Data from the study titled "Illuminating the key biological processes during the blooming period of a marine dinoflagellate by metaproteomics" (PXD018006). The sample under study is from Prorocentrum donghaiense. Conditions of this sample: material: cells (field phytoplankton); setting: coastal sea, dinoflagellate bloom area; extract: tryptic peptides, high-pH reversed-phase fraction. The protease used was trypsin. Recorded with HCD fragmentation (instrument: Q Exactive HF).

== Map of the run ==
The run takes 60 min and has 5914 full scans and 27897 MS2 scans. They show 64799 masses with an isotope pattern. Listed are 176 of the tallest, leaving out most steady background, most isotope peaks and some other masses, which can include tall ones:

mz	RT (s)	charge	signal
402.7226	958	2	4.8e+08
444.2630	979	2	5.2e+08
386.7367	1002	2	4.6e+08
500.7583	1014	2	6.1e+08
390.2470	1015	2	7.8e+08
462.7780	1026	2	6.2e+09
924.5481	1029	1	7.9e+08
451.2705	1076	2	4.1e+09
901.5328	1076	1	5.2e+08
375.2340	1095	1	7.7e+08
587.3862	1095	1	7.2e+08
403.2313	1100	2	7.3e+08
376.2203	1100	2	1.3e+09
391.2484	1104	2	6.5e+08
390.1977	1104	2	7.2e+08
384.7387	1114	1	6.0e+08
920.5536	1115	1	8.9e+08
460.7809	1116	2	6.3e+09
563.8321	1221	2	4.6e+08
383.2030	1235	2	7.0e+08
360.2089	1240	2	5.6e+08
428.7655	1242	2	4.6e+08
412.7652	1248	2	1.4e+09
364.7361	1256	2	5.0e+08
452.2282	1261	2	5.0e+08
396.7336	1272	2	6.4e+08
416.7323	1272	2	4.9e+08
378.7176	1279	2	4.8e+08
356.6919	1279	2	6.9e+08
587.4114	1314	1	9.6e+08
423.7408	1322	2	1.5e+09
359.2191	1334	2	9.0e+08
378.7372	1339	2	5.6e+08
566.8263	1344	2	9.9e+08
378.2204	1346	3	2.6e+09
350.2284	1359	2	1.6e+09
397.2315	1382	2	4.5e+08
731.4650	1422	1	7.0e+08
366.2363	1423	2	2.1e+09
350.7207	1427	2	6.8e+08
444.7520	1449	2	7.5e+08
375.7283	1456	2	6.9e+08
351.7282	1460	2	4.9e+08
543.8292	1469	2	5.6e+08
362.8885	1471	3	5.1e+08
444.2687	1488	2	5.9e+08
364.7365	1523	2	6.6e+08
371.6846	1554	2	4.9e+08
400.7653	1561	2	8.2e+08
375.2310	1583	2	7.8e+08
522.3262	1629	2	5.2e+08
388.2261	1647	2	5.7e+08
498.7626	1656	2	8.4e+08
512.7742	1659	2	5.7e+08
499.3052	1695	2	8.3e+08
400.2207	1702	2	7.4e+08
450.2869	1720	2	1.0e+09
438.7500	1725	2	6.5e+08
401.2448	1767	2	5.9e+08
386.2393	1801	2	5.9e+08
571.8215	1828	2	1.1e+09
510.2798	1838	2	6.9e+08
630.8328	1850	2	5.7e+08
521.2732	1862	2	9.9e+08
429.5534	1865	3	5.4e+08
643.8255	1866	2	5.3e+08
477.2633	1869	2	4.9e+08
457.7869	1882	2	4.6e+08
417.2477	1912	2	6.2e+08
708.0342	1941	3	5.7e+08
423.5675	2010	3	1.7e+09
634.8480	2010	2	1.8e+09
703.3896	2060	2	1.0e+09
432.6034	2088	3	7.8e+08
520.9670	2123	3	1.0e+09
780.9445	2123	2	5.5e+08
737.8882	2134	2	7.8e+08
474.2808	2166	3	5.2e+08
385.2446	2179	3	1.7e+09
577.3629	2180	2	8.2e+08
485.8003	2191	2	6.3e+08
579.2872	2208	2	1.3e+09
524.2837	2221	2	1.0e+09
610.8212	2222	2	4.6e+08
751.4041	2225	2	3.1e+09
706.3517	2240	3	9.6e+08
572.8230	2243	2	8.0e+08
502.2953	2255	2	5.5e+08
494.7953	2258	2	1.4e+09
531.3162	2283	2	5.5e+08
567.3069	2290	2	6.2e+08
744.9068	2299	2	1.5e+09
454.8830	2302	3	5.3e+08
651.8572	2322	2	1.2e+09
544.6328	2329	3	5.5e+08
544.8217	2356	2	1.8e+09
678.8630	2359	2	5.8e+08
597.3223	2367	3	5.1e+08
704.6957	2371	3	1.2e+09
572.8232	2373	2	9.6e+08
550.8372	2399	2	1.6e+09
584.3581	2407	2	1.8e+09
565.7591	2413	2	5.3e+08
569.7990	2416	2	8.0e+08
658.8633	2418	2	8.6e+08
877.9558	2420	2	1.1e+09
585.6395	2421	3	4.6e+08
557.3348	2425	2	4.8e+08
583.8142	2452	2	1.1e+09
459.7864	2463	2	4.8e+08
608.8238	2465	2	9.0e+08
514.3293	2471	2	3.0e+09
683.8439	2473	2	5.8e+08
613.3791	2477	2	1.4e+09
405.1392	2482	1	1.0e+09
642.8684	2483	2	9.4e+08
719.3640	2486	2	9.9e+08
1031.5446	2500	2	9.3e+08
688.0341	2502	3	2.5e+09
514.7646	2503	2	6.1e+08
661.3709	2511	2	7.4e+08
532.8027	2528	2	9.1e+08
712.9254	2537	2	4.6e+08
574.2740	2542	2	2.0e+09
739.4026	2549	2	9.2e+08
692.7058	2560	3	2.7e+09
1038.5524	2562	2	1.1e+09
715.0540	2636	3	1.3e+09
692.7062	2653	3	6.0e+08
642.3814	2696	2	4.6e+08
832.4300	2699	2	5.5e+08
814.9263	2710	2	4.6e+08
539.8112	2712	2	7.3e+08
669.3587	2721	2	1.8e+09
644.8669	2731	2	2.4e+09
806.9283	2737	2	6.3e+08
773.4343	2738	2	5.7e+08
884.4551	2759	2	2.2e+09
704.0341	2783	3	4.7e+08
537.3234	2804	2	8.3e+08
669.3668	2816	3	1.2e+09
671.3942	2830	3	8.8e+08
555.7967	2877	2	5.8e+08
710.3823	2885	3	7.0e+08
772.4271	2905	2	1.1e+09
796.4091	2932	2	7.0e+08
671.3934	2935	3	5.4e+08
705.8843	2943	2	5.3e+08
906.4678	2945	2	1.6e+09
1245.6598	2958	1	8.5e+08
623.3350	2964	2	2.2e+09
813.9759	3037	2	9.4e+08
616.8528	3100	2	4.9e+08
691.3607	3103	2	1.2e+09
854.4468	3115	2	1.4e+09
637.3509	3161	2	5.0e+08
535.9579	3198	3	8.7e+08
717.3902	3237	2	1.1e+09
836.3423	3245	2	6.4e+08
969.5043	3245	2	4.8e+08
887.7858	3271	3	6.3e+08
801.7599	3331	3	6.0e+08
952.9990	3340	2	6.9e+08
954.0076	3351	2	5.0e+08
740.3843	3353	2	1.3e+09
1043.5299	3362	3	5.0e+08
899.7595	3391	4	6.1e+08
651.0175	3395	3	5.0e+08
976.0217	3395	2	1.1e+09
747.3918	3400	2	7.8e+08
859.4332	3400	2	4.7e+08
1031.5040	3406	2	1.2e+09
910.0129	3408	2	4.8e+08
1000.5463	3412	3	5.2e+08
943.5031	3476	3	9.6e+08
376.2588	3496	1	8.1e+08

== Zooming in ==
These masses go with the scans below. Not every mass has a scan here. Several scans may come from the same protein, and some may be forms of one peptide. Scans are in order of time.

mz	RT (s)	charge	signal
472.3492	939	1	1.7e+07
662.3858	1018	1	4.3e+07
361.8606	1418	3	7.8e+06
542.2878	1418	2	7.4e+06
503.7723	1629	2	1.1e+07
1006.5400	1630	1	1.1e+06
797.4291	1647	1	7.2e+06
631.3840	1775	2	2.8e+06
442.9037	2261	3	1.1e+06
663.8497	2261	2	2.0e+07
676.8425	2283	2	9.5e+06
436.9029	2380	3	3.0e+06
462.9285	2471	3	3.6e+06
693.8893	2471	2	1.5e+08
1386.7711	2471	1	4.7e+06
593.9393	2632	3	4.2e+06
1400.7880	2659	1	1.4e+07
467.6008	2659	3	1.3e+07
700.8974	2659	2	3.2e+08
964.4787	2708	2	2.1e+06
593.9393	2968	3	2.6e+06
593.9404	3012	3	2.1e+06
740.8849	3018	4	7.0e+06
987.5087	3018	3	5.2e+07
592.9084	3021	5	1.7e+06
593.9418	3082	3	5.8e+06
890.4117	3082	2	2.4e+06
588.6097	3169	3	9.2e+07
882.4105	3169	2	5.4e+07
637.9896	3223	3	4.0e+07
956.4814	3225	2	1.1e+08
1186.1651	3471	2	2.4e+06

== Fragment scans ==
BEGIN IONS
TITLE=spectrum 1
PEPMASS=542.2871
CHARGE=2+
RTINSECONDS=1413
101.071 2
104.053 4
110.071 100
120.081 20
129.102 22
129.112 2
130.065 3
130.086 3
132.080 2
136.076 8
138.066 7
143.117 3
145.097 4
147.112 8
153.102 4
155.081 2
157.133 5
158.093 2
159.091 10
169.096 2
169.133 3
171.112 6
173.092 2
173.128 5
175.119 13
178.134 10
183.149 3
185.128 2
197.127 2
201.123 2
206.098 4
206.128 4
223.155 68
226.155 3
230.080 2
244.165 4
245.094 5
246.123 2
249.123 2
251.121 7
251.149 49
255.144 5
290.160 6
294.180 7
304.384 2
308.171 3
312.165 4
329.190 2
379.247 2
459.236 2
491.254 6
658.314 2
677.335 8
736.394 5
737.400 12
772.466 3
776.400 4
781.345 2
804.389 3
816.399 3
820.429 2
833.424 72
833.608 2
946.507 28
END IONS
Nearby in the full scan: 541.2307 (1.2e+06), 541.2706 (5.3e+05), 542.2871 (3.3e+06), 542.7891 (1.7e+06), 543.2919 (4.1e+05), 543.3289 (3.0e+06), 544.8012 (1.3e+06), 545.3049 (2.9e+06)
Labelled peaks: 175.119: y1+, 329.190: y3+, 677.335: y6+, 776.400: y7+, 833.424: y8+, 946.507: y9+, 251.149: b2+, 308.171: b3+, 158.093: y1-NH3+, 255.144: y2-NH3+, 312.165: y3-NH3+, 459.236: y4-NH3+, 816.399: y8-NH3+, 290.160: b3-H2O+, 223.155: a2+, 143.117: LG-CO internal, 155.081: GP internal, 171.112: LG internal, 110.071: immonium H, 120.081: immonium F, 129.112: immonium R
Rank 1: HLGVSNFGPR 99%

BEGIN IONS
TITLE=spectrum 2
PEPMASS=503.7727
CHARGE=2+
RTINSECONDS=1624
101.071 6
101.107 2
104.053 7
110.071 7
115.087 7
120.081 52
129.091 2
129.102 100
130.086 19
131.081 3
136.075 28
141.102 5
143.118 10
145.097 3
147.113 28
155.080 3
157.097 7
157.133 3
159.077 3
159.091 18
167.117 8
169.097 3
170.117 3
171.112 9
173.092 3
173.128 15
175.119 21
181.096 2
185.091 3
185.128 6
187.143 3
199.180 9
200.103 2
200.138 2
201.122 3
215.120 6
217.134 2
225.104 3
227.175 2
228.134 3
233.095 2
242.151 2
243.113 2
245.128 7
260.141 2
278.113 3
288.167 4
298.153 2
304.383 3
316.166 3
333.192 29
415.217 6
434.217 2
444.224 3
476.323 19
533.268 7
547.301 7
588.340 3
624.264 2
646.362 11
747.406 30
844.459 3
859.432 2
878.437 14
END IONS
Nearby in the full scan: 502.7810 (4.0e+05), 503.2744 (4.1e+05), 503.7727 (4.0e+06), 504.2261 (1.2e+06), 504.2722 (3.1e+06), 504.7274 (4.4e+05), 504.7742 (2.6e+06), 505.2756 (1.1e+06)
Labelled peaks: 147.113: y1+, 333.192: y2+, 533.268: y4+, 646.362: y5+, 747.406: y6+, 878.437: y7+, 260.141: b2+, 129.102: y1-H2O+, 130.086: y1-NH3+, 316.166: y2-NH3+, 444.224: y3-H2O+, 243.113: b2-NH3+, 101.107: a1+, 415.217: TLAE internal, 104.053: immonium M, 159.091: immonium W
Rank 1: KMTLAEWK 95%

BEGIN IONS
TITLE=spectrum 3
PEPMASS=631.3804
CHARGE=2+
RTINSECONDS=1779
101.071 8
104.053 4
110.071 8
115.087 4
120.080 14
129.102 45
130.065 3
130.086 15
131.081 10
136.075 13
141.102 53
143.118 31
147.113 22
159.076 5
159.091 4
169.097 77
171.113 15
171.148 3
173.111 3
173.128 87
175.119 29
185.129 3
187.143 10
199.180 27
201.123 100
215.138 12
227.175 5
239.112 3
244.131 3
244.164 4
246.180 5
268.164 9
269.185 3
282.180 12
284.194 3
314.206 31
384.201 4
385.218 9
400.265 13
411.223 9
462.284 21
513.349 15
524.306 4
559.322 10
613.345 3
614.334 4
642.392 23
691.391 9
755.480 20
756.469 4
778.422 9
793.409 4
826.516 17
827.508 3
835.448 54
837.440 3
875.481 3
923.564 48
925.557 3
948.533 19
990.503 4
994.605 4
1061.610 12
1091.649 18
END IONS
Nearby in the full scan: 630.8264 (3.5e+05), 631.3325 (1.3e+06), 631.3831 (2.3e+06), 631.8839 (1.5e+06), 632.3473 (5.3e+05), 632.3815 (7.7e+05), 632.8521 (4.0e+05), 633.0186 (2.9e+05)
Labelled peaks: 175.119: y1+, 400.265: y3+, 513.349: y4+, 642.392: y5+, 755.480: y6+, 826.516: y7+, 923.564: y8+, 462.284: y8++, 994.605: y9+, 1091.649: y10+, 171.113: b2+, 268.164: b3+, 143.118: a2+, 282.180: PAL internal, 411.223: PALE internal, 524.306: PALEI internal
Rank 1: AVPAPALEIPKR 90%

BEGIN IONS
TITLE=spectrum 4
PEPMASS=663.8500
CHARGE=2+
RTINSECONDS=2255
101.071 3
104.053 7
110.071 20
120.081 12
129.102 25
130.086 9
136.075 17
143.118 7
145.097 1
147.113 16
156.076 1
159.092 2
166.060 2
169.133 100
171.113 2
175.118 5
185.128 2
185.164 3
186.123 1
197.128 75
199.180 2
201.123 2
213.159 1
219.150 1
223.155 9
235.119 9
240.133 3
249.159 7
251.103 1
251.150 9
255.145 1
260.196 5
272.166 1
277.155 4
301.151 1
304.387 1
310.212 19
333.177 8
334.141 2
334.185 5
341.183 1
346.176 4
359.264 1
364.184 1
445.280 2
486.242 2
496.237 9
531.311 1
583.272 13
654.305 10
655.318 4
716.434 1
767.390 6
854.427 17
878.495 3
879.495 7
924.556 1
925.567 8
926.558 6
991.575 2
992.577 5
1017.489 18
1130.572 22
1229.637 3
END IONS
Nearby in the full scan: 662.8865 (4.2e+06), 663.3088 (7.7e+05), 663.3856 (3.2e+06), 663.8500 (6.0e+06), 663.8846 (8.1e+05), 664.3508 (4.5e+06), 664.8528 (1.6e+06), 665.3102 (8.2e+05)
Labelled peaks: 147.113: y1+, 333.177: y3+, 496.237: y4+, 583.272: y5+, 654.305: y6+, 767.390: y7+, 854.427: y8+, 1017.489: y9+, 1130.572: y10+, 1229.637: y11+, 197.128: b2+, 310.212: b3+, 129.102: y1-H2O+, 130.086: y1-NH3+, 169.133: a2+, 185.128: LA internal, 185.164: VL-CO internal, 201.123: SL internal, 213.159: VL internal, 249.159: LY-CO internal, 251.103: YS internal, 277.155: LY internal, 346.176: LYS-H2O internal, 364.184: LYS internal, 136.075: immonium Y
Rank 1: PVLYSLASYGEK 99%

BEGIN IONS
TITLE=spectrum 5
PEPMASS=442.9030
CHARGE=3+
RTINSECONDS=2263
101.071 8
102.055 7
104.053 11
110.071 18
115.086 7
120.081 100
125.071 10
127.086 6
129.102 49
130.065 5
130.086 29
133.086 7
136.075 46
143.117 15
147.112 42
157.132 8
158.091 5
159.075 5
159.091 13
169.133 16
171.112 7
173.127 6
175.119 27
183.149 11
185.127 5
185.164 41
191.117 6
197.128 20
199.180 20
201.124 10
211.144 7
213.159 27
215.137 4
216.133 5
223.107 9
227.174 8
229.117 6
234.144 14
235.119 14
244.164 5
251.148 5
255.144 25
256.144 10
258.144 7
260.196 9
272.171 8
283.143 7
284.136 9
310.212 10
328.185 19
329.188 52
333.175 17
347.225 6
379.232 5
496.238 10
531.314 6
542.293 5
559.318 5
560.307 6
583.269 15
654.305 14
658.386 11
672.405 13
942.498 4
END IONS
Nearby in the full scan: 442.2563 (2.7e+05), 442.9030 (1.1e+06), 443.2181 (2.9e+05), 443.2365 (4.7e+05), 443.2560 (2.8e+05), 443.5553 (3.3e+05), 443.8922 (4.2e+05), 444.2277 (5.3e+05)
The same neutral mass as scan 4, at another charge and at about the same time. The peaks in common include that scan's b2+, b3+, y1+, y3+, y4+, y5+ and y6+.
Labelled peaks: 147.112: y1+, 333.175: y3+, 496.238: y4+, 583.269: y5+, 654.305: y6+, 197.128: b2+, 310.212: b3+, 560.307: b5+, 129.102: y1-H2O+, 130.086: y1-NH3+, 258.144: y2-H2O+, 542.293: b5-H2O+, 169.133: a2+, 102.055: immonium E, 136.075: immonium Y
Rank 1: PVLYSLASYGEK 99%

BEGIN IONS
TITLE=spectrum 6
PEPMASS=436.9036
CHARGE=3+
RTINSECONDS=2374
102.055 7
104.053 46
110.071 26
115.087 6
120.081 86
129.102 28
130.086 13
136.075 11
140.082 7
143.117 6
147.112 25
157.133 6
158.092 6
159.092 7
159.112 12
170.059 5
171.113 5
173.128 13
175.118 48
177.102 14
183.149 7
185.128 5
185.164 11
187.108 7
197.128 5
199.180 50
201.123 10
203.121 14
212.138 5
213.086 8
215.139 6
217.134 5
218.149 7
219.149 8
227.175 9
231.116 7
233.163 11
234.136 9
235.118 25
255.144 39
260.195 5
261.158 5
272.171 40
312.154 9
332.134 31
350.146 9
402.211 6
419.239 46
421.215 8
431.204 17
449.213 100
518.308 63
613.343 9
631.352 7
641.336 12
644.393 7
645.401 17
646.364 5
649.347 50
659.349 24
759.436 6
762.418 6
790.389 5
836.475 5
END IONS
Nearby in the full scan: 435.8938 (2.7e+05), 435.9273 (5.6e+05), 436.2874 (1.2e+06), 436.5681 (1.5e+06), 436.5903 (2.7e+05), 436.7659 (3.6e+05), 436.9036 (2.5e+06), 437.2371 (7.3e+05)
Labelled peaks: 175.118: y1+, 272.171: y2+, 419.239: y3+, 518.308: y4+, 649.347: y5+, 235.118: b2+, 350.146: b3+, 449.213: b4+, 659.349: b6+, 790.389: b7+, 158.092: y1-NH3+, 255.144: y2-NH3+, 402.211: y3-NH3+, 332.134: b3-H2O+, 431.204: b4-H2O+, 641.336: b6-H2O+, 421.215: a4+, 631.352: a6+, 197.128: VP internal, 203.121: MV-CO internal, 213.086: PD internal, 231.116: MV internal, 312.154: PDV internal, 104.053: immonium M, 110.071: immonium H, 120.081: immonium F
Rank 1: HPDVPLMVFPR with an M+1 precursor 99%

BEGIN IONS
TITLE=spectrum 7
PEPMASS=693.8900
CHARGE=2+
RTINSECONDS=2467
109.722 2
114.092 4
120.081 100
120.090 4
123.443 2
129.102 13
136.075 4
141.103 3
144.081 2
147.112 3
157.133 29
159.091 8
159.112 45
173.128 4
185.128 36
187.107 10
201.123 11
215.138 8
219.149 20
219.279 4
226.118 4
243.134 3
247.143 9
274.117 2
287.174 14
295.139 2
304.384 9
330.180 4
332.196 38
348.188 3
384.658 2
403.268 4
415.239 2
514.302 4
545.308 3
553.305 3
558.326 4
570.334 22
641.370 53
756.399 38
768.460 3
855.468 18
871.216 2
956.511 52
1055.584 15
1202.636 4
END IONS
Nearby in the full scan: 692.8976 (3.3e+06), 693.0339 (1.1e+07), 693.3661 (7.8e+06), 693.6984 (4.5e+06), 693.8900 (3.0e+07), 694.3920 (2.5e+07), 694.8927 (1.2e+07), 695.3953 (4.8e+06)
Labelled peaks: 570.334: y5+, 641.370: y6+, 756.399: y7+, 855.468: y8+, 956.511: y9+, 1055.584: y10+, 1202.636: y11+, 185.128: b2+, 332.196: b3+, 553.305: y5-NH3+, 514.302: b5-H2O+, 157.133: a2+, 173.128: VT-CO internal, 201.123: VT internal, 219.149: FV-CO internal, 226.118: PQ internal, 247.143: FV internal, 330.180: FVT-H2O internal, 348.188: FVT internal, 120.081: immonium F
Rank 1: ALFVTVDAPQLGR 99%

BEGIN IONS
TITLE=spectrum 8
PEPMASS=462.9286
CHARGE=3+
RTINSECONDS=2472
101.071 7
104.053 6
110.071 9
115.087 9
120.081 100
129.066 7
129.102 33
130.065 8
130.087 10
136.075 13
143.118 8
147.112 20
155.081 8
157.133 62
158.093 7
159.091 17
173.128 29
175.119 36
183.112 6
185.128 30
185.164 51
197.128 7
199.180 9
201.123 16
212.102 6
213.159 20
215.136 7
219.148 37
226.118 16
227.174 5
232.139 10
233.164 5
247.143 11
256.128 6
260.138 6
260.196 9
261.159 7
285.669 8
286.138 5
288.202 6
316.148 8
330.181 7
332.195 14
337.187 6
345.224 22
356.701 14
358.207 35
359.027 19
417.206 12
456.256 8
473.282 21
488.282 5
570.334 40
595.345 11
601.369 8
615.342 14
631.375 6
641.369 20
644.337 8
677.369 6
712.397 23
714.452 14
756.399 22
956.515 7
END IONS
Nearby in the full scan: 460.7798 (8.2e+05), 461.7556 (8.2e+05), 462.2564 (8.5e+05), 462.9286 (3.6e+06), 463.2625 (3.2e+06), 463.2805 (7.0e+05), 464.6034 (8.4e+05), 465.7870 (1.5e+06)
The same neutral mass as scan 7, at another charge and at about the same time. Shared peaks include scan 7's b2+, b3+, y5+, y6+, y7+ and y9+.
Labelled peaks: 175.119: y1+, 232.139: y2+, 345.224: y3+, 473.282: y4+, 570.334: y5+, 285.669: y5++, 641.369: y6+, 756.399: y7+, 956.515: y9+, 185.128: b2+, 332.195: b3+, 631.375: b6+, 158.093: y1-NH3+, 456.256: y4-NH3+, 157.133: a2+, 173.128: VT-CO internal, 183.112: VT-H2O internal, 201.123: VT internal, 219.148: FV-CO internal, 226.118: PQ internal, 233.164: LF-CO internal, 247.143: FV internal, 261.159: LF internal, 286.138: VDA internal, 316.148: TVD internal, 101.071: immonium Q, 120.081: immonium F
Rank 1: ALFVTVDAPQLGR 99%

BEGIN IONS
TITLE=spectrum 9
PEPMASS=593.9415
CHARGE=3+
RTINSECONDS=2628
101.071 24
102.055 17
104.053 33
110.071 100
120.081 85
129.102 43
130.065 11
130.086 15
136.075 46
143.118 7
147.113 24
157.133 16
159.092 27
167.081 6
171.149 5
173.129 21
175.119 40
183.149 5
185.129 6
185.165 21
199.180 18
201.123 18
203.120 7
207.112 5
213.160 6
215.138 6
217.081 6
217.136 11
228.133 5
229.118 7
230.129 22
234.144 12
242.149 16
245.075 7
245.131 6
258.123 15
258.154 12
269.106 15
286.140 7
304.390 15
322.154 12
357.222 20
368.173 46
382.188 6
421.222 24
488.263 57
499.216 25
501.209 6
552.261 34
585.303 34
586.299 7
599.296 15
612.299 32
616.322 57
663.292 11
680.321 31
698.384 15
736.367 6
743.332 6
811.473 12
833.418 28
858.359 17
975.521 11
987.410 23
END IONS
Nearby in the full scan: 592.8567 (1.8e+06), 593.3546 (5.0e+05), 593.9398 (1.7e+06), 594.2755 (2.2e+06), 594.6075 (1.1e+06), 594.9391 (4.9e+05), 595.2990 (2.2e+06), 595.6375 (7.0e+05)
Labelled peaks: 175.119: y1+, 322.154: y2+, 421.222: y3+, 552.261: y4+, 680.321: y5+, 368.173: b3+, 499.216: b4+, 612.299: b5+, 743.332: b6+, 858.359: b7+, 987.410: b8+, 258.154: y2-CH4SO+, 357.222: y3-CH4SO+, 488.263: y4-CH4SO+, 616.322: y5-CH4SO+, 663.292: y5-NH3+, 203.120: a2+, 382.188: HML internal, 101.071: immonium Q, 102.055: immonium E, 104.053: immonium M, 110.071: immonium H
Rank 1: MVHMLMDELQMVM[Oxidation]R 98%

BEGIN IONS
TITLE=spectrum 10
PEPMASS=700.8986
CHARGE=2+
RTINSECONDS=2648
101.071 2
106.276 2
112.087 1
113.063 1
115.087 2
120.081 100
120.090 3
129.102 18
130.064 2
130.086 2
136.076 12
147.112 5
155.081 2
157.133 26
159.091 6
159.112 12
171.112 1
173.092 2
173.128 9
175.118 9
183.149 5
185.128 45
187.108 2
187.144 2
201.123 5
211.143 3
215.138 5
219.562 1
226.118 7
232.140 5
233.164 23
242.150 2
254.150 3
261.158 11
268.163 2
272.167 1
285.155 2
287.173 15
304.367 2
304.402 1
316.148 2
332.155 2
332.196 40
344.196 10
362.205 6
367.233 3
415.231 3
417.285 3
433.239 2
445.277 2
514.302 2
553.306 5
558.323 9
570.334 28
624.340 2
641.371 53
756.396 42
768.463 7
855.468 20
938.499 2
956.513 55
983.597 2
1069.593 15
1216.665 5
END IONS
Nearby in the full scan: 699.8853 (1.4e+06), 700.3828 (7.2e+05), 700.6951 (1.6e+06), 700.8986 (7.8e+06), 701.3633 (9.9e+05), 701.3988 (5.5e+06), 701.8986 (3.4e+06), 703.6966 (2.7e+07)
Labelled peaks: 175.118: y1+, 232.140: y2+, 570.334: y5+, 641.371: y6+, 756.396: y7+, 855.468: y8+, 956.513: y9+, 1069.593: y10+, 1216.665: y11+, 185.128: b2+, 332.196: b3+, 445.277: b4+, 553.306: y5-NH3+, 624.340: y6-NH3+, 938.499: y9-H2O+, 157.133: a2+, 417.285: a4+, 171.112: LG internal, 173.128: TV-CO internal, 187.144: IT-CO internal, 201.123: TV internal, 215.138: IT internal, 226.118: PQ internal, 233.164: LF-CO internal, 242.150: QL internal, 261.158: LF internal, 316.148: TVD internal, 344.196: FIT-H2O internal, 362.205: FIT internal, 101.071: immonium Q, 112.087: immonium R-NH3, 120.081: immonium F
Rank 1: ALFITVDAPQLGR 99%

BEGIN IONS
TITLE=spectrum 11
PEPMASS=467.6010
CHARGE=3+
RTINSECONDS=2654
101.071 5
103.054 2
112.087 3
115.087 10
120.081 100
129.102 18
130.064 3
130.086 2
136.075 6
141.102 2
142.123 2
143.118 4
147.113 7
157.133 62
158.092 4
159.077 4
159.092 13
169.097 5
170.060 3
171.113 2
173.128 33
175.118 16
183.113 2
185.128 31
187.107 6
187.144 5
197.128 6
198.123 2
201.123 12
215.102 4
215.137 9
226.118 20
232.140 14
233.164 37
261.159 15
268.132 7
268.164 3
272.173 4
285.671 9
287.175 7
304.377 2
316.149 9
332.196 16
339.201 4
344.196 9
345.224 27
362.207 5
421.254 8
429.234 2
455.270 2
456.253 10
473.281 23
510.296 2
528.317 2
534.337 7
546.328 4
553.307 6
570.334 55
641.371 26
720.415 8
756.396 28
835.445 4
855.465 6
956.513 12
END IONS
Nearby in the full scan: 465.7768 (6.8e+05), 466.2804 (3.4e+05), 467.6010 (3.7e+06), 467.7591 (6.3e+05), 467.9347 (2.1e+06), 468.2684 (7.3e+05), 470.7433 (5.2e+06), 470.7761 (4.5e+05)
Same neutral mass as scan 10, at another charge and at about the same time. Shared peaks include scan 10's b3+, y1+, y2+, y5+, y6+, y7+, y8+ and y9+.
Labelled peaks: 175.118: y1+, 232.140: y2+, 345.224: y3+, 473.281: y4+, 570.334: y5+, 285.671: y5++, 641.371: y6+, 756.396: y7+, 855.465: y8+, 956.513: y9+, 185.128: b2+, 332.196: b3+, 546.328: b5+, 158.092: y1-NH3+, 455.270: y4-H2O+, 456.253: y4-NH3+, 553.307: y5-NH3+, 528.317: b5-H2O+, 157.133: a2+, 141.102: AP-CO internal, 143.118: LG-CO internal, 169.097: AP internal, 171.113: LG internal, 173.128: TV-CO internal, 183.113: TV-H2O internal, 187.107: VD-CO internal, 187.144: IT-CO internal, 197.128: IT-H2O internal, 198.123: PQ-CO internal, 201.123: TV internal, 215.102: VD internal, 215.137: IT internal, 226.118: PQ internal, 233.164: LF-CO internal, 261.159: LF internal, 316.149: TVD internal, 339.201: PQL internal, 344.196: FIT-H2O internal, 362.207: FIT internal, 429.234: ITVD internal, 101.071: immonium Q, 112.087: immonium R-NH3, 120.081: immonium F
Rank 1: ALFITVDAPQLGR 99%

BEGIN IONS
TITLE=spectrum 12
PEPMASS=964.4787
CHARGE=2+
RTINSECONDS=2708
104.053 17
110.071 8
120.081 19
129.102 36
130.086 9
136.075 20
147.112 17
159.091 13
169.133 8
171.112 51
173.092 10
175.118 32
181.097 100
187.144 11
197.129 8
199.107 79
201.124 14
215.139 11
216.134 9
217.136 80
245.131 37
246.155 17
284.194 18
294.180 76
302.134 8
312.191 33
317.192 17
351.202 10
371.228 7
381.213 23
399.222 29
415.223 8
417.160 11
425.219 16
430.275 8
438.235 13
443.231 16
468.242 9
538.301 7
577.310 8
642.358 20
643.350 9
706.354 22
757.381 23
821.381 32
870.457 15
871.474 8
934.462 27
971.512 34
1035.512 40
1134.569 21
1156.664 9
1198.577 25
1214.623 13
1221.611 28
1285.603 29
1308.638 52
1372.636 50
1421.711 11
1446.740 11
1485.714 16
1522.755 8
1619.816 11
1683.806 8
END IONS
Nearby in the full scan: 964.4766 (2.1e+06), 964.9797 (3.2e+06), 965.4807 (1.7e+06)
Labelled peaks: 175.118: y1+, 246.155: y2+, 317.192: y3+, 430.275: y4+, 577.310: y5+, 706.354: y6+, 821.381: y7+, 934.462: y8+, 1035.512: y9+, 1198.577: y10+, 1285.603: y11+, 1372.636: y12+, 1485.714: y13+, 1683.806: y15+, 245.131: b2+, 443.231: b4+, 643.350: b6+, 642.358: y6-CH4SO+, 757.381: y7-CH4SO+, 971.512: y9-CH4SO+, 1134.569: y10-CH4SO+, 1221.611: y11-CH4SO+, 1308.638: y12-CH4SO+, 1619.816: y15-CH4SO+, 425.219: b4-H2O+, 538.301: b5-H2O+, 217.136: a2+, 294.180: LPT-H2O internal, 312.191: LPT internal, 399.222: PTLS internal, 104.053: immonium M, 136.075: immonium Y
Rank 1: MLPTLSSYTLDEM[Oxidation]LAAR 99%

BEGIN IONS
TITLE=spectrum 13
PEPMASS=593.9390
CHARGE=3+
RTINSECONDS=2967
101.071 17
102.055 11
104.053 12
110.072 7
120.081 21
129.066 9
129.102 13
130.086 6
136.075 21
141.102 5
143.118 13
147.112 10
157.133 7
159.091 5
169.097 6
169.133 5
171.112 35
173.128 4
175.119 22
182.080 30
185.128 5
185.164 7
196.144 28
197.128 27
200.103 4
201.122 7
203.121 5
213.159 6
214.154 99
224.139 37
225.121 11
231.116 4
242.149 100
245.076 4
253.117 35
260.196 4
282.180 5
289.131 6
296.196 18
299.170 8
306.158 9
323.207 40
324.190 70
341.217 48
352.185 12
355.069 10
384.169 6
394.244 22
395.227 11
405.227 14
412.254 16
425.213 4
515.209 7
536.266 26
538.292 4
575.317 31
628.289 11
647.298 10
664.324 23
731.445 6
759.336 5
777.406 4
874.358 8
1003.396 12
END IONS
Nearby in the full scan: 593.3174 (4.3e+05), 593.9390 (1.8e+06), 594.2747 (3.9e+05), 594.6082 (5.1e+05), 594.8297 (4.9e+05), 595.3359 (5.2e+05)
Labelled peaks: 175.119: y1+, 306.158: y2+, 405.227: y3+, 203.121: y3++, 536.266: y4+, 664.324: y5+, 777.406: y6+, 231.116: b2+, 515.209: b4+, 628.289: b5+, 759.336: b6+, 874.358: b7+, 1003.396: b8+, 289.131: y2-NH3+, 647.298: y5-NH3+, 101.071: immonium Q, 102.055: immonium E, 104.053: immonium M, 110.072: immonium H
Rank 1: MVHM[Oxidation]LMDELQMVMR 55%; alternatively M[Oxidation]VHMLMDELQMVMR 40%
These differ only in where the modification sits.

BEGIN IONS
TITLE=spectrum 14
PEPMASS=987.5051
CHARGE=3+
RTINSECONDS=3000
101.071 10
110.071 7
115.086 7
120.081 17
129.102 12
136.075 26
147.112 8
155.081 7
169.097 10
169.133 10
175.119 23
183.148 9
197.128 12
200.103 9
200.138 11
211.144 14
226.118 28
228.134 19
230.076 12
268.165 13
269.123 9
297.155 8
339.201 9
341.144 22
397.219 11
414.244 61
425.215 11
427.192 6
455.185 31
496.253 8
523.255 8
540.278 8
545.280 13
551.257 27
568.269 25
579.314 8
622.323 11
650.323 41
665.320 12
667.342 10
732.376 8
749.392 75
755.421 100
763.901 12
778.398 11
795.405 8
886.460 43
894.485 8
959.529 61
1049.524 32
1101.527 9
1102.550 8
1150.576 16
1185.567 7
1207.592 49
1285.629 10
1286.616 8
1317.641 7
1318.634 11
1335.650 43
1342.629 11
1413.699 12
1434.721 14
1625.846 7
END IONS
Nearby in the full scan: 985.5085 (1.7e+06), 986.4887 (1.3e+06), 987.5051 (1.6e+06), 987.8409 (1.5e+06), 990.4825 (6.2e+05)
Labelled peaks: 175.119: y1+, 414.244: y4+, 545.280: y5+, 755.421: y7+, 886.460: y8+, 1049.524: y9+, 1150.576: y10+, 1207.592: y11+, 1335.650: y12+, 1434.721: y13+, 228.134: b2+, 551.257: b5+, 650.323: b6+, 749.392: b7+, 959.529: b9+, 1413.699: b13+, 763.901: b14++, 1625.846: b15+, 397.219: y4-NH3+, 1317.641: y12-H2O+, 1318.634: y12-NH3+, 200.138: a2+, 169.097: PA internal, 169.133: VP-CO internal, 183.148: PL-CO internal, 197.128: VP internal, 211.144: PL internal, 226.118: PQ internal, 230.076: DN internal, 339.201: LPQ internal, 341.144: PQD internal, 455.185: PQDN internal, 568.269: PQDNL internal, 665.320: PLPQDN internal, 667.342: PQDNLV internal, 101.071: immonium Q, 110.071: immonium H, 136.075: immonium Y
Rank 1: NLADHVVPLPQDNLVQGTYMPLMPAAR 99%

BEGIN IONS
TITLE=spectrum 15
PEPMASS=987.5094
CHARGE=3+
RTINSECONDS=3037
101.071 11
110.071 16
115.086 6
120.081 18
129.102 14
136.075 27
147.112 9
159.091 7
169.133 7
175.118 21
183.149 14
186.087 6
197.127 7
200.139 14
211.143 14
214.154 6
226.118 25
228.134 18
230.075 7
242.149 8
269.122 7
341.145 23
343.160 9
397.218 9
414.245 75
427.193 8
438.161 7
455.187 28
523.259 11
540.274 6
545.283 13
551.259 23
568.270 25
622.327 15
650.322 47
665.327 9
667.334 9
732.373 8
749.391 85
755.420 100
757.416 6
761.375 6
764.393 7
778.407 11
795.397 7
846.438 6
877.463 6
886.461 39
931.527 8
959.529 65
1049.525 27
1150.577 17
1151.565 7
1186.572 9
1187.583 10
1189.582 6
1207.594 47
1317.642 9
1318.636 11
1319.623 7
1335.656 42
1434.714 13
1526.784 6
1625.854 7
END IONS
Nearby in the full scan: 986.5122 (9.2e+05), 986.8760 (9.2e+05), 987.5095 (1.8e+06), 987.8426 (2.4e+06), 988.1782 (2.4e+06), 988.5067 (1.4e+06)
The same precursor as scan 14. Shared peaks include that scan's y5+, y7+, y8+, y9+, y10+, y11+, y12+ and y13+.
Labelled peaks: 175.118: y1+, 414.245: y4+, 545.283: y5+, 755.420: y7+, 886.461: y8+, 1049.525: y9+, 1150.577: y10+, 1207.594: y11+, 1335.656: y12+, 1434.714: y13+, 228.134: b2+, 551.259: b5+, 650.322: b6+, 749.391: b7+, 846.438: b8+, 959.529: b9+, 1526.784: b14+, 1625.854: b15+, 877.463: b16++, 397.218: y4-NH3+, 1189.582: y11-H2O+, 1317.642: y12-H2O+, 1318.636: y12-NH3+, 732.373: b7-NH3+, 200.139: a2+, 523.259: a5+, 622.327: a6+, 931.527: a9+, 169.133: VP-CO internal, 183.149: PL-CO internal, 186.087: QG internal, 197.127: VP internal, 211.143: PL internal, 226.118: PQ internal, 230.075: DN internal, 341.145: PQD internal, 343.160: DNL internal, 455.187: PQDN internal, 568.270: PQDNL internal, 665.327: PLPQDN internal, 667.334: PQDNLV internal, 101.071: immonium Q, 110.071: immonium H, 136.075: immonium Y
Rank 1: NLADHVVPLPQDNLVQGTYMPLMPAAR 99%

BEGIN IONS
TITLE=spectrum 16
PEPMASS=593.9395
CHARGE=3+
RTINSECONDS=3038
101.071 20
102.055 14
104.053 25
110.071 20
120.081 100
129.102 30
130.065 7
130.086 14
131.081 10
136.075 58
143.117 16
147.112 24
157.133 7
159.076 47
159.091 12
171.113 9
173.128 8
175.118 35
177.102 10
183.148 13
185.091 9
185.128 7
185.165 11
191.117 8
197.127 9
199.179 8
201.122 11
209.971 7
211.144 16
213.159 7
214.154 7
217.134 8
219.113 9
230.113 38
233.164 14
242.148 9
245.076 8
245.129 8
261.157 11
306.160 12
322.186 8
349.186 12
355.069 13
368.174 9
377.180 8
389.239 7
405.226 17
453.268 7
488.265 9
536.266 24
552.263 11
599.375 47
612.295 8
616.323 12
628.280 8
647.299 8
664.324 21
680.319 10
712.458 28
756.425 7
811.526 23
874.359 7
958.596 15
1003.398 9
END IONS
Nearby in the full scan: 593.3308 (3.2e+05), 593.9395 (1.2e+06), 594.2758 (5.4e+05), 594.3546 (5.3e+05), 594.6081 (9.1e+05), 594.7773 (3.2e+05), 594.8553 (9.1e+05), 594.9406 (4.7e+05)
The same precursor as scan 9, but 7 min later. A modification may sit on another residue here, which would move the fragments between the two sites. The peaks in common include scan 9's b3+, b5+ and y1+.
Labelled peaks: 175.118: y1+, 306.160: y2+, 405.226: y3+, 536.266: y4+, 664.324: y5+, 368.174: b3+, 612.295: b5+, 874.359: b7+, 1003.398: b8+, 647.299: y5-NH3+, 101.071: immonium Q, 102.055: immonium E, 104.053: immonium M, 110.071: immonium H
Rank 1: MVHMLM[Oxidation]DELQMVMR 95%

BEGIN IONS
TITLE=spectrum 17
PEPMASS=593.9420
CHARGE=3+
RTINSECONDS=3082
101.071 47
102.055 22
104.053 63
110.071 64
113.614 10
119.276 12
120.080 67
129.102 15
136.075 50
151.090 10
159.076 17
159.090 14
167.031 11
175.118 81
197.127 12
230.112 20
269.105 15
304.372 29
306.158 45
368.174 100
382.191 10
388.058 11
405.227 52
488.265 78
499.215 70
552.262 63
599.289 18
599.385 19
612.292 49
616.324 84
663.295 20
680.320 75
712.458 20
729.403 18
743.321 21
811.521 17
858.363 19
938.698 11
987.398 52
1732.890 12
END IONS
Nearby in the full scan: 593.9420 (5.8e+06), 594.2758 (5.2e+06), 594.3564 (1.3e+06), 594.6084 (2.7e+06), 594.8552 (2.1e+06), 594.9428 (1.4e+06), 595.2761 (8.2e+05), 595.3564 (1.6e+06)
The same precursor as scan 9, but 8 min later. A modification may sit on another residue here, which would move the fragments between the two sites. Shared peaks include that scan's b3+, b4+, b5+, b7+, b8+, y1+, y4+ and y5+.
Labelled peaks: 175.118: y1+, 306.158: y2+, 405.227: y3+, 552.262: y4+, 680.320: y5+, 368.174: b3+, 499.215: b4+, 612.292: b5+, 858.363: b7+, 987.398: b8+, 488.265: y4-CH4SO+, 616.324: y5-CH4SO+, 663.295: y5-NH3+, 729.403: y6-CH4SO+, 269.105: HM internal, 382.191: HML internal, 101.071: immonium Q, 102.055: immonium E, 104.053: immonium M, 110.071: immonium H
Rank 1: MVHMLMDELQM[Oxidation]VMR 98%

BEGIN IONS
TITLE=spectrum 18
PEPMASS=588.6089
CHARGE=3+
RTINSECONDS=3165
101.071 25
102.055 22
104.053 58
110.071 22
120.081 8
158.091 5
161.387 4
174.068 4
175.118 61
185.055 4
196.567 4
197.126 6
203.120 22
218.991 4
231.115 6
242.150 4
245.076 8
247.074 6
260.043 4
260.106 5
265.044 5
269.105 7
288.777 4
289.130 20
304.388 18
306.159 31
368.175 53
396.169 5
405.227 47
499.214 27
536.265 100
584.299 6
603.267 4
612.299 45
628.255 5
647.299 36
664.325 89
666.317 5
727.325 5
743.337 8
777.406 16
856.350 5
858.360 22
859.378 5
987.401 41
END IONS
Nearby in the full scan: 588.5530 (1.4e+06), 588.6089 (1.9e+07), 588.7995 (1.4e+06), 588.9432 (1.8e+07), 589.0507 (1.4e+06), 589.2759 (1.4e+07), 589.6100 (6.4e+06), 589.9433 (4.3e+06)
Against scan 16, this peptide measures about 15.99 Da lighter. Recurring here: scan 16's b3+, b5+, y1+, y2+, y3+, y4+ and y5+. Moved by the same mass: that scan's b7+ to 858.360, b8+ to 987.401.
Labelled peaks: 175.118: y1+, 306.159: y2+, 405.227: y3+, 203.120: y3++, 536.265: y4+, 664.325: y5+, 777.406: y6+, 231.115: b2+, 368.175: b3+, 499.214: b4+, 612.299: b5+, 743.337: b6+, 858.360: b7+, 987.401: b8+, 158.091: y1-NH3+, 289.130: y2-NH3+, 647.299: y5-NH3+, 584.299: a5+, 242.150: LQ internal, 245.076: DE internal, 247.074: MD internal, 260.106: QM internal, 269.105: HM internal, 101.071: immonium Q, 102.055: immonium E, 104.053: immonium M, 110.071: immonium H
Rank 1: MVHMLMDELQMVMR 99%

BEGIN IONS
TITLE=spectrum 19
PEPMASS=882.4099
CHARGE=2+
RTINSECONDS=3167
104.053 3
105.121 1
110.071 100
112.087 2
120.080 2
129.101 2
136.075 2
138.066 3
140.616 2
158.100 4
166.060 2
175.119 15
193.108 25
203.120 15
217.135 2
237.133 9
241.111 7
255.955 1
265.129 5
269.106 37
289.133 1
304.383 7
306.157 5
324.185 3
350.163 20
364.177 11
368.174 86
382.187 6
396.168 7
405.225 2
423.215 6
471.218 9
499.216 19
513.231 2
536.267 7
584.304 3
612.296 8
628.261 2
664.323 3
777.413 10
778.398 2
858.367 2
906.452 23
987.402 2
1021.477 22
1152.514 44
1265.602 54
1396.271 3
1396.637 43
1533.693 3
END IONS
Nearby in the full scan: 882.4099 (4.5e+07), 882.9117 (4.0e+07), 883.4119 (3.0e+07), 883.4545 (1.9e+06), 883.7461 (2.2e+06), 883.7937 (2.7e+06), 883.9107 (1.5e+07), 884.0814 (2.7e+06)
The same neutral mass as scan 18, at another charge and at about the same time. Recurring here: scan 18's b7+, b8+, y1+, y2+, y3+, y4+, y5+ and y6+.
Labelled peaks: 175.119: y1+, 306.157: y2+, 405.225: y3+, 536.267: y4+, 664.323: y5+, 777.413: y6+, 906.452: y7+, 1021.477: y8+, 1152.514: y9+, 1265.602: y10+, 1396.637: y11+, 1533.693: y12+, 368.174: b3+, 499.216: b4+, 612.296: b5+, 858.367: b7+, 987.402: b8+, 289.133: y2-NH3+, 350.163: b3-H2O+, 203.120: a2+, 471.218: a4+, 584.304: a5+, 237.133: VH internal, 241.111: HM-CO internal, 269.106: HM internal, 382.187: HML internal, 513.231: HMLM internal, 104.053: immonium M, 110.071: immonium H, 112.087: immonium R-NH3
Rank 1: MVHMLMDELQMVMR 99%

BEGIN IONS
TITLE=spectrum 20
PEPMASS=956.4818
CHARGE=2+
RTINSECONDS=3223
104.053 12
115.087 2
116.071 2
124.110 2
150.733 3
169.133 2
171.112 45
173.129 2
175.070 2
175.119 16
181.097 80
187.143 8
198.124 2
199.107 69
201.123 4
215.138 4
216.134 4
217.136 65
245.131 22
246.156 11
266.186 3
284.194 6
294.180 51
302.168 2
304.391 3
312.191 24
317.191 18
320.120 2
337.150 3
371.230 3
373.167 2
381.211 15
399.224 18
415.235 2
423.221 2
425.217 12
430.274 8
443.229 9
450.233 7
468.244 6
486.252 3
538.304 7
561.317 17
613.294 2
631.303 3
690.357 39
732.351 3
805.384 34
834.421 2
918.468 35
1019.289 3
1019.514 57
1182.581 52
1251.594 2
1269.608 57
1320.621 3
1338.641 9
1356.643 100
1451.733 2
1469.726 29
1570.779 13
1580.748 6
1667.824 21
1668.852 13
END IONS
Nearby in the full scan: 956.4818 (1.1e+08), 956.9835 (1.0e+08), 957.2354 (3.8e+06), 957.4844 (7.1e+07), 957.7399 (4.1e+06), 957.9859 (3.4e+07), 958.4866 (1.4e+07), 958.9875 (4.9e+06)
Against scan 12, this peptide measures about 15.99 Da lighter. The peaks in common include that scan's b2+, b4+, y1+, y2+, y3+ and y4+. Moved by the same mass: scan 12's y5+ to 561.317, y6+ to 690.357, y7+ to 805.384, y8+ to 918.468, y9+ to 1019.514.
Labelled peaks: 175.119: y1+, 246.156: y2+, 317.191: y3+, 430.274: y4+, 561.317: y5+, 690.357: y6+, 805.384: y7+, 918.468: y8+, 1019.514: y9+, 1182.581: y10+, 1269.608: y11+, 1356.643: y12+, 1469.726: y13+, 1570.779: y14+, 1667.824: y15+, 834.421: y15++, 245.131: b2+, 443.229: b4+, 1251.594: y11-H2O+, 1338.641: y12-H2O+, 425.217: b4-H2O+, 538.304: b5-H2O+, 217.136: a2+, 415.235: a4+, 171.112: PT-CO internal, 173.129: LS-CO internal, 175.070: SS internal, 181.097: PT-H2O internal, 187.143: TL-CO internal, 199.107: PT internal, 201.123: LS internal, 215.138: TL internal, 294.180: LPT-H2O internal, 302.168: TLS internal, 312.191: LPT internal, 399.224: PTLS internal, 486.252: PTLSS internal, 104.053: immonium M
Rank 1: MLPTLSSYTLDEMLAAR 99%

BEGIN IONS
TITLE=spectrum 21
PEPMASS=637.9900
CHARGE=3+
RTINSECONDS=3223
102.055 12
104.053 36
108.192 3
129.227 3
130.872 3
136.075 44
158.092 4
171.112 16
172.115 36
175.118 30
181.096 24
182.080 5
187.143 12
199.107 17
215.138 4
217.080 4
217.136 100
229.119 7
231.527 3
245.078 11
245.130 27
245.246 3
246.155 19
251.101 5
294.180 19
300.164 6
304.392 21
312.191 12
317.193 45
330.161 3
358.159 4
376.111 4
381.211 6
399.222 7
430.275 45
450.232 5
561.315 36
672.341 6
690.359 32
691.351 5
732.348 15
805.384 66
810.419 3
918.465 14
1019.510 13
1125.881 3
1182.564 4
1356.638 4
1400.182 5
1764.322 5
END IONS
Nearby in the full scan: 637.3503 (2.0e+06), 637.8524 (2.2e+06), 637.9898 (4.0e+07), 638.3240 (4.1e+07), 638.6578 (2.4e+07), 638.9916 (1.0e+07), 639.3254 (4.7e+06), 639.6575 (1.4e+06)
Same neutral mass as scan 20, at another charge and at about the same time. Shared peaks include scan 20's y4+, y5+, y6+, y7+, y8+, y9+, y10+ and y12+.
Labelled peaks: 175.118: y1+, 246.155: y2+, 317.193: y3+, 430.275: y4+, 561.315: y5+, 690.359: y6+, 805.384: y7+, 918.465: y8+, 1019.510: y9+, 1182.564: y10+, 1356.638: y12+, 245.130: b2+, 158.092: y1-NH3+, 300.164: y3-NH3+, 672.341: y6-H2O+, 217.136: a2+, 171.112: PT-CO internal, 181.096: PT-H2O internal, 187.143: TL-CO internal, 199.107: PT internal, 215.138: TL internal, 217.080: DE-CO internal, 229.119: LD internal, 245.078: DE internal, 251.101: SY internal, 294.180: LPT-H2O internal, 312.191: LPT internal, 358.159: LDE internal, 399.222: PTLS internal, 102.055: immonium E, 104.053: immonium M, 136.075: immonium Y
Rank 1: MLPTLSSYTLDEMLAAR 99%

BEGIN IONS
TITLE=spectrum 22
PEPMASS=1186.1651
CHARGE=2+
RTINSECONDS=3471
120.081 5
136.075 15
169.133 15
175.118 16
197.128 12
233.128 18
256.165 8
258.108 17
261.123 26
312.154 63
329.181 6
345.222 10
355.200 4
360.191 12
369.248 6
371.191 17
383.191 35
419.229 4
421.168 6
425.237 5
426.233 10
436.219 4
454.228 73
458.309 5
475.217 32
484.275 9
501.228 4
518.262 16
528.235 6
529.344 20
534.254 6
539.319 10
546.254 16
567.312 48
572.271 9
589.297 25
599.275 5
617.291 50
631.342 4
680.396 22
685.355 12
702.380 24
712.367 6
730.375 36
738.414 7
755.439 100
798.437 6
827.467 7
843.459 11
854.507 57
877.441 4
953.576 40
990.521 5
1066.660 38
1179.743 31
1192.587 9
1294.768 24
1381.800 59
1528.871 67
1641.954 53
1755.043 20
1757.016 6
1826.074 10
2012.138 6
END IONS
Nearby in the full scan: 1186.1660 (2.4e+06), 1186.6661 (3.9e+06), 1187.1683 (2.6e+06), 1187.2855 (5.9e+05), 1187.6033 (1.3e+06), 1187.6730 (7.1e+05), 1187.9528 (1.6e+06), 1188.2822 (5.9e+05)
Labelled peaks: 175.118: y1+, 345.222: y3+, 458.309: y4+, 529.344: y5+, 755.439: y7+, 854.507: y8+, 953.576: y9+, 1066.660: y10+, 1179.743: y11+, 1294.768: y12+, 1381.800: y13+, 1528.871: y14+, 1641.954: y15+, 1755.043: y16+, 1826.074: y17+, 2012.138: y19+, 261.123: b2+, 360.191: b3+, 475.217: b4+, 546.254: b5+, 617.291: b6+, 730.375: b7+, 843.459: b8+, 990.521: b9+, 1192.587: b11+, 738.414: y7-NH3+, 599.275: b6-H2O+, 712.367: b7-H2O+, 233.128: a2+, 518.262: a5+, 589.297: a6+, 702.380: a7+, 169.133: PV-CO internal, 197.128: PV internal, 256.165: AAI internal, 258.108: DAA internal, 312.154: PVD internal, 369.248: AAIL internal, 371.191: DAAI internal, 383.191: PVDA internal, 425.237: VVPE internal, 454.228: PVDAA internal, 567.312: PVDAAI internal, 120.081: immonium F, 136.075: immonium Y
Rank 1: YPVDAAILFSDILVVPEALGIR 99%

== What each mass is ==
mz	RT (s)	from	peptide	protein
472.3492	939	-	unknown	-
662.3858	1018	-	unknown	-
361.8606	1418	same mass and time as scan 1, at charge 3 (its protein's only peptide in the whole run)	HLGVSNFGPR	NADP-dependent oxidoreductase domain-containing protein (A0ABN9RTQ4) (rests on one peptide)
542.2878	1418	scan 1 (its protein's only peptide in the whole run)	HLGVSNFGPR	NADP-dependent oxidoreductase domain-containing protein (A0ABN9RTQ4) (rests on one peptide)
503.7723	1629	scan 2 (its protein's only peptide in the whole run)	KMTLAEWK	EF-hand domain-containing protein (A0ABN9Y6L0) (rests on one peptide)
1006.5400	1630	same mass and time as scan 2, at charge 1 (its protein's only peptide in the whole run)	KMTLAEWK	EF-hand domain-containing protein (A0ABN9Y6L0) (rests on one peptide)
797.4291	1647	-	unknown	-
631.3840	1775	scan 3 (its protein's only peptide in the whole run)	AVPAPALEIPKR	Cytochrome b5 heme-binding domain-containing protein (A0ABN9TQ04) (rests on one peptide)
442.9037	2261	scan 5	PVLYSLASYGEK	FMN hydroxy acid dehydrogenase domain-containing protein (A0ABN9WEL6)
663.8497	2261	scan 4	PVLYSLASYGEK	FMN hydroxy acid dehydrogenase domain-containing protein (A0ABN9WEL6)
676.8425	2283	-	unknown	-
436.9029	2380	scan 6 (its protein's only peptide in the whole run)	HPDVPLMVFPR with an M+1 precursor	Uroporphyrinogen decarboxylase (URO-D) domain-containing protein (A0ABN9T8T9) (rests on one peptide)
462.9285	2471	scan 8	ALFVTVDAPQLGR	a variant or close relative of FMN hydroxy acid dehydrogenase domain-containing protein (A0ABN9WEL6)
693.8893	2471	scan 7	ALFVTVDAPQLGR	a variant or close relative of FMN hydroxy acid dehydrogenase domain-containing protein (A0ABN9WEL6)
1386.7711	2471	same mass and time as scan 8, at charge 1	ALFVTVDAPQLGR	a variant or close relative of FMN hydroxy acid dehydrogenase domain-containing protein (A0ABN9WEL6)
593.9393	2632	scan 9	MVHMLMDELQMVM[Oxidation]R	FMN hydroxy acid dehydrogenase domain-containing protein (A0ABN9WEL6)
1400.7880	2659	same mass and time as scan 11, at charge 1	ALFITVDAPQLGR	FMN hydroxy acid dehydrogenase domain-containing protein (A0ABN9WEL6)
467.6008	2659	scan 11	ALFITVDAPQLGR	FMN hydroxy acid dehydrogenase domain-containing protein (A0ABN9WEL6)
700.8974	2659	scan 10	ALFITVDAPQLGR	FMN hydroxy acid dehydrogenase domain-containing protein (A0ABN9WEL6)
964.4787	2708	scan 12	MLPTLSSYTLDEM[Oxidation]LAAR	FMN hydroxy acid dehydrogenase domain-containing protein (A0ABN9WEL6)
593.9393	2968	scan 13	MVHM[Oxidation]LMDELQMVMR (site uncertain)	FMN hydroxy acid dehydrogenase domain-containing protein (A0ABN9WEL6)
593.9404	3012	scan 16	MVHMLM[Oxidation]DELQMVMR	FMN hydroxy acid dehydrogenase domain-containing protein (A0ABN9WEL6)
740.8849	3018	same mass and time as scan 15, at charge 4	NLADHVVPLPQDNLVQGTYMPLMPAAR	a variant or close relative of FMN hydroxy acid dehydrogenase domain-containing protein (A0ABN9WEL6)
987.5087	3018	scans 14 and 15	NLADHVVPLPQDNLVQGTYMPLMPAAR	a variant or close relative of FMN hydroxy acid dehydrogenase domain-containing protein (A0ABN9WEL6)
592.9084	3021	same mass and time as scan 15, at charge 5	NLADHVVPLPQDNLVQGTYMPLMPAAR	a variant or close relative of FMN hydroxy acid dehydrogenase domain-containing protein (A0ABN9WEL6)
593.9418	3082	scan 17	MVHMLMDELQM[Oxidation]VMR	FMN hydroxy acid dehydrogenase domain-containing protein (A0ABN9WEL6)
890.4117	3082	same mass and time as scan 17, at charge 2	MVHMLMDELQM[Oxidation]VMR	FMN hydroxy acid dehydrogenase domain-containing protein (A0ABN9WEL6)
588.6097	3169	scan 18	MVHMLMDELQMVMR	FMN hydroxy acid dehydrogenase domain-containing protein (A0ABN9WEL6)
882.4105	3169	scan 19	MVHMLMDELQMVMR	FMN hydroxy acid dehydrogenase domain-containing protein (A0ABN9WEL6)
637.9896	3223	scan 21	MLPTLSSYTLDEMLAAR	FMN hydroxy acid dehydrogenase domain-containing protein (A0ABN9WEL6)
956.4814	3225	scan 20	MLPTLSSYTLDEMLAAR	FMN hydroxy acid dehydrogenase domain-containing protein (A0ABN9WEL6)
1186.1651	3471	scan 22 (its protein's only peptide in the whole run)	YPVDAAILFSDILVVPEALGIR	Uroporphyrinogen decarboxylase (URO-D) domain-containing protein (A0ABN9T8T9) (rests on one peptide)

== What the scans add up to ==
- Scans 4, 5, 7, 8, 9, 10, 11, 12, 13, 14, 15, 16, 17, 18, 19, 20 and 21: 6 peptides of FMN hydroxy acid dehydrogenase domain-containing protein (PCOR1329_LOCUS66617, A0ABN9WEL6, Prorocentrum cordatum) or of its close relatives.
- Scans 6 and 22: 2 peptides of Uroporphyrinogen decarboxylase (URO-D) domain-containing protein (PCOR1329_LOCUS36692, A0ABN9T8T9, Prorocentrum cordatum). These scans cover residues 341-362 and 523-533 of its 651 residues.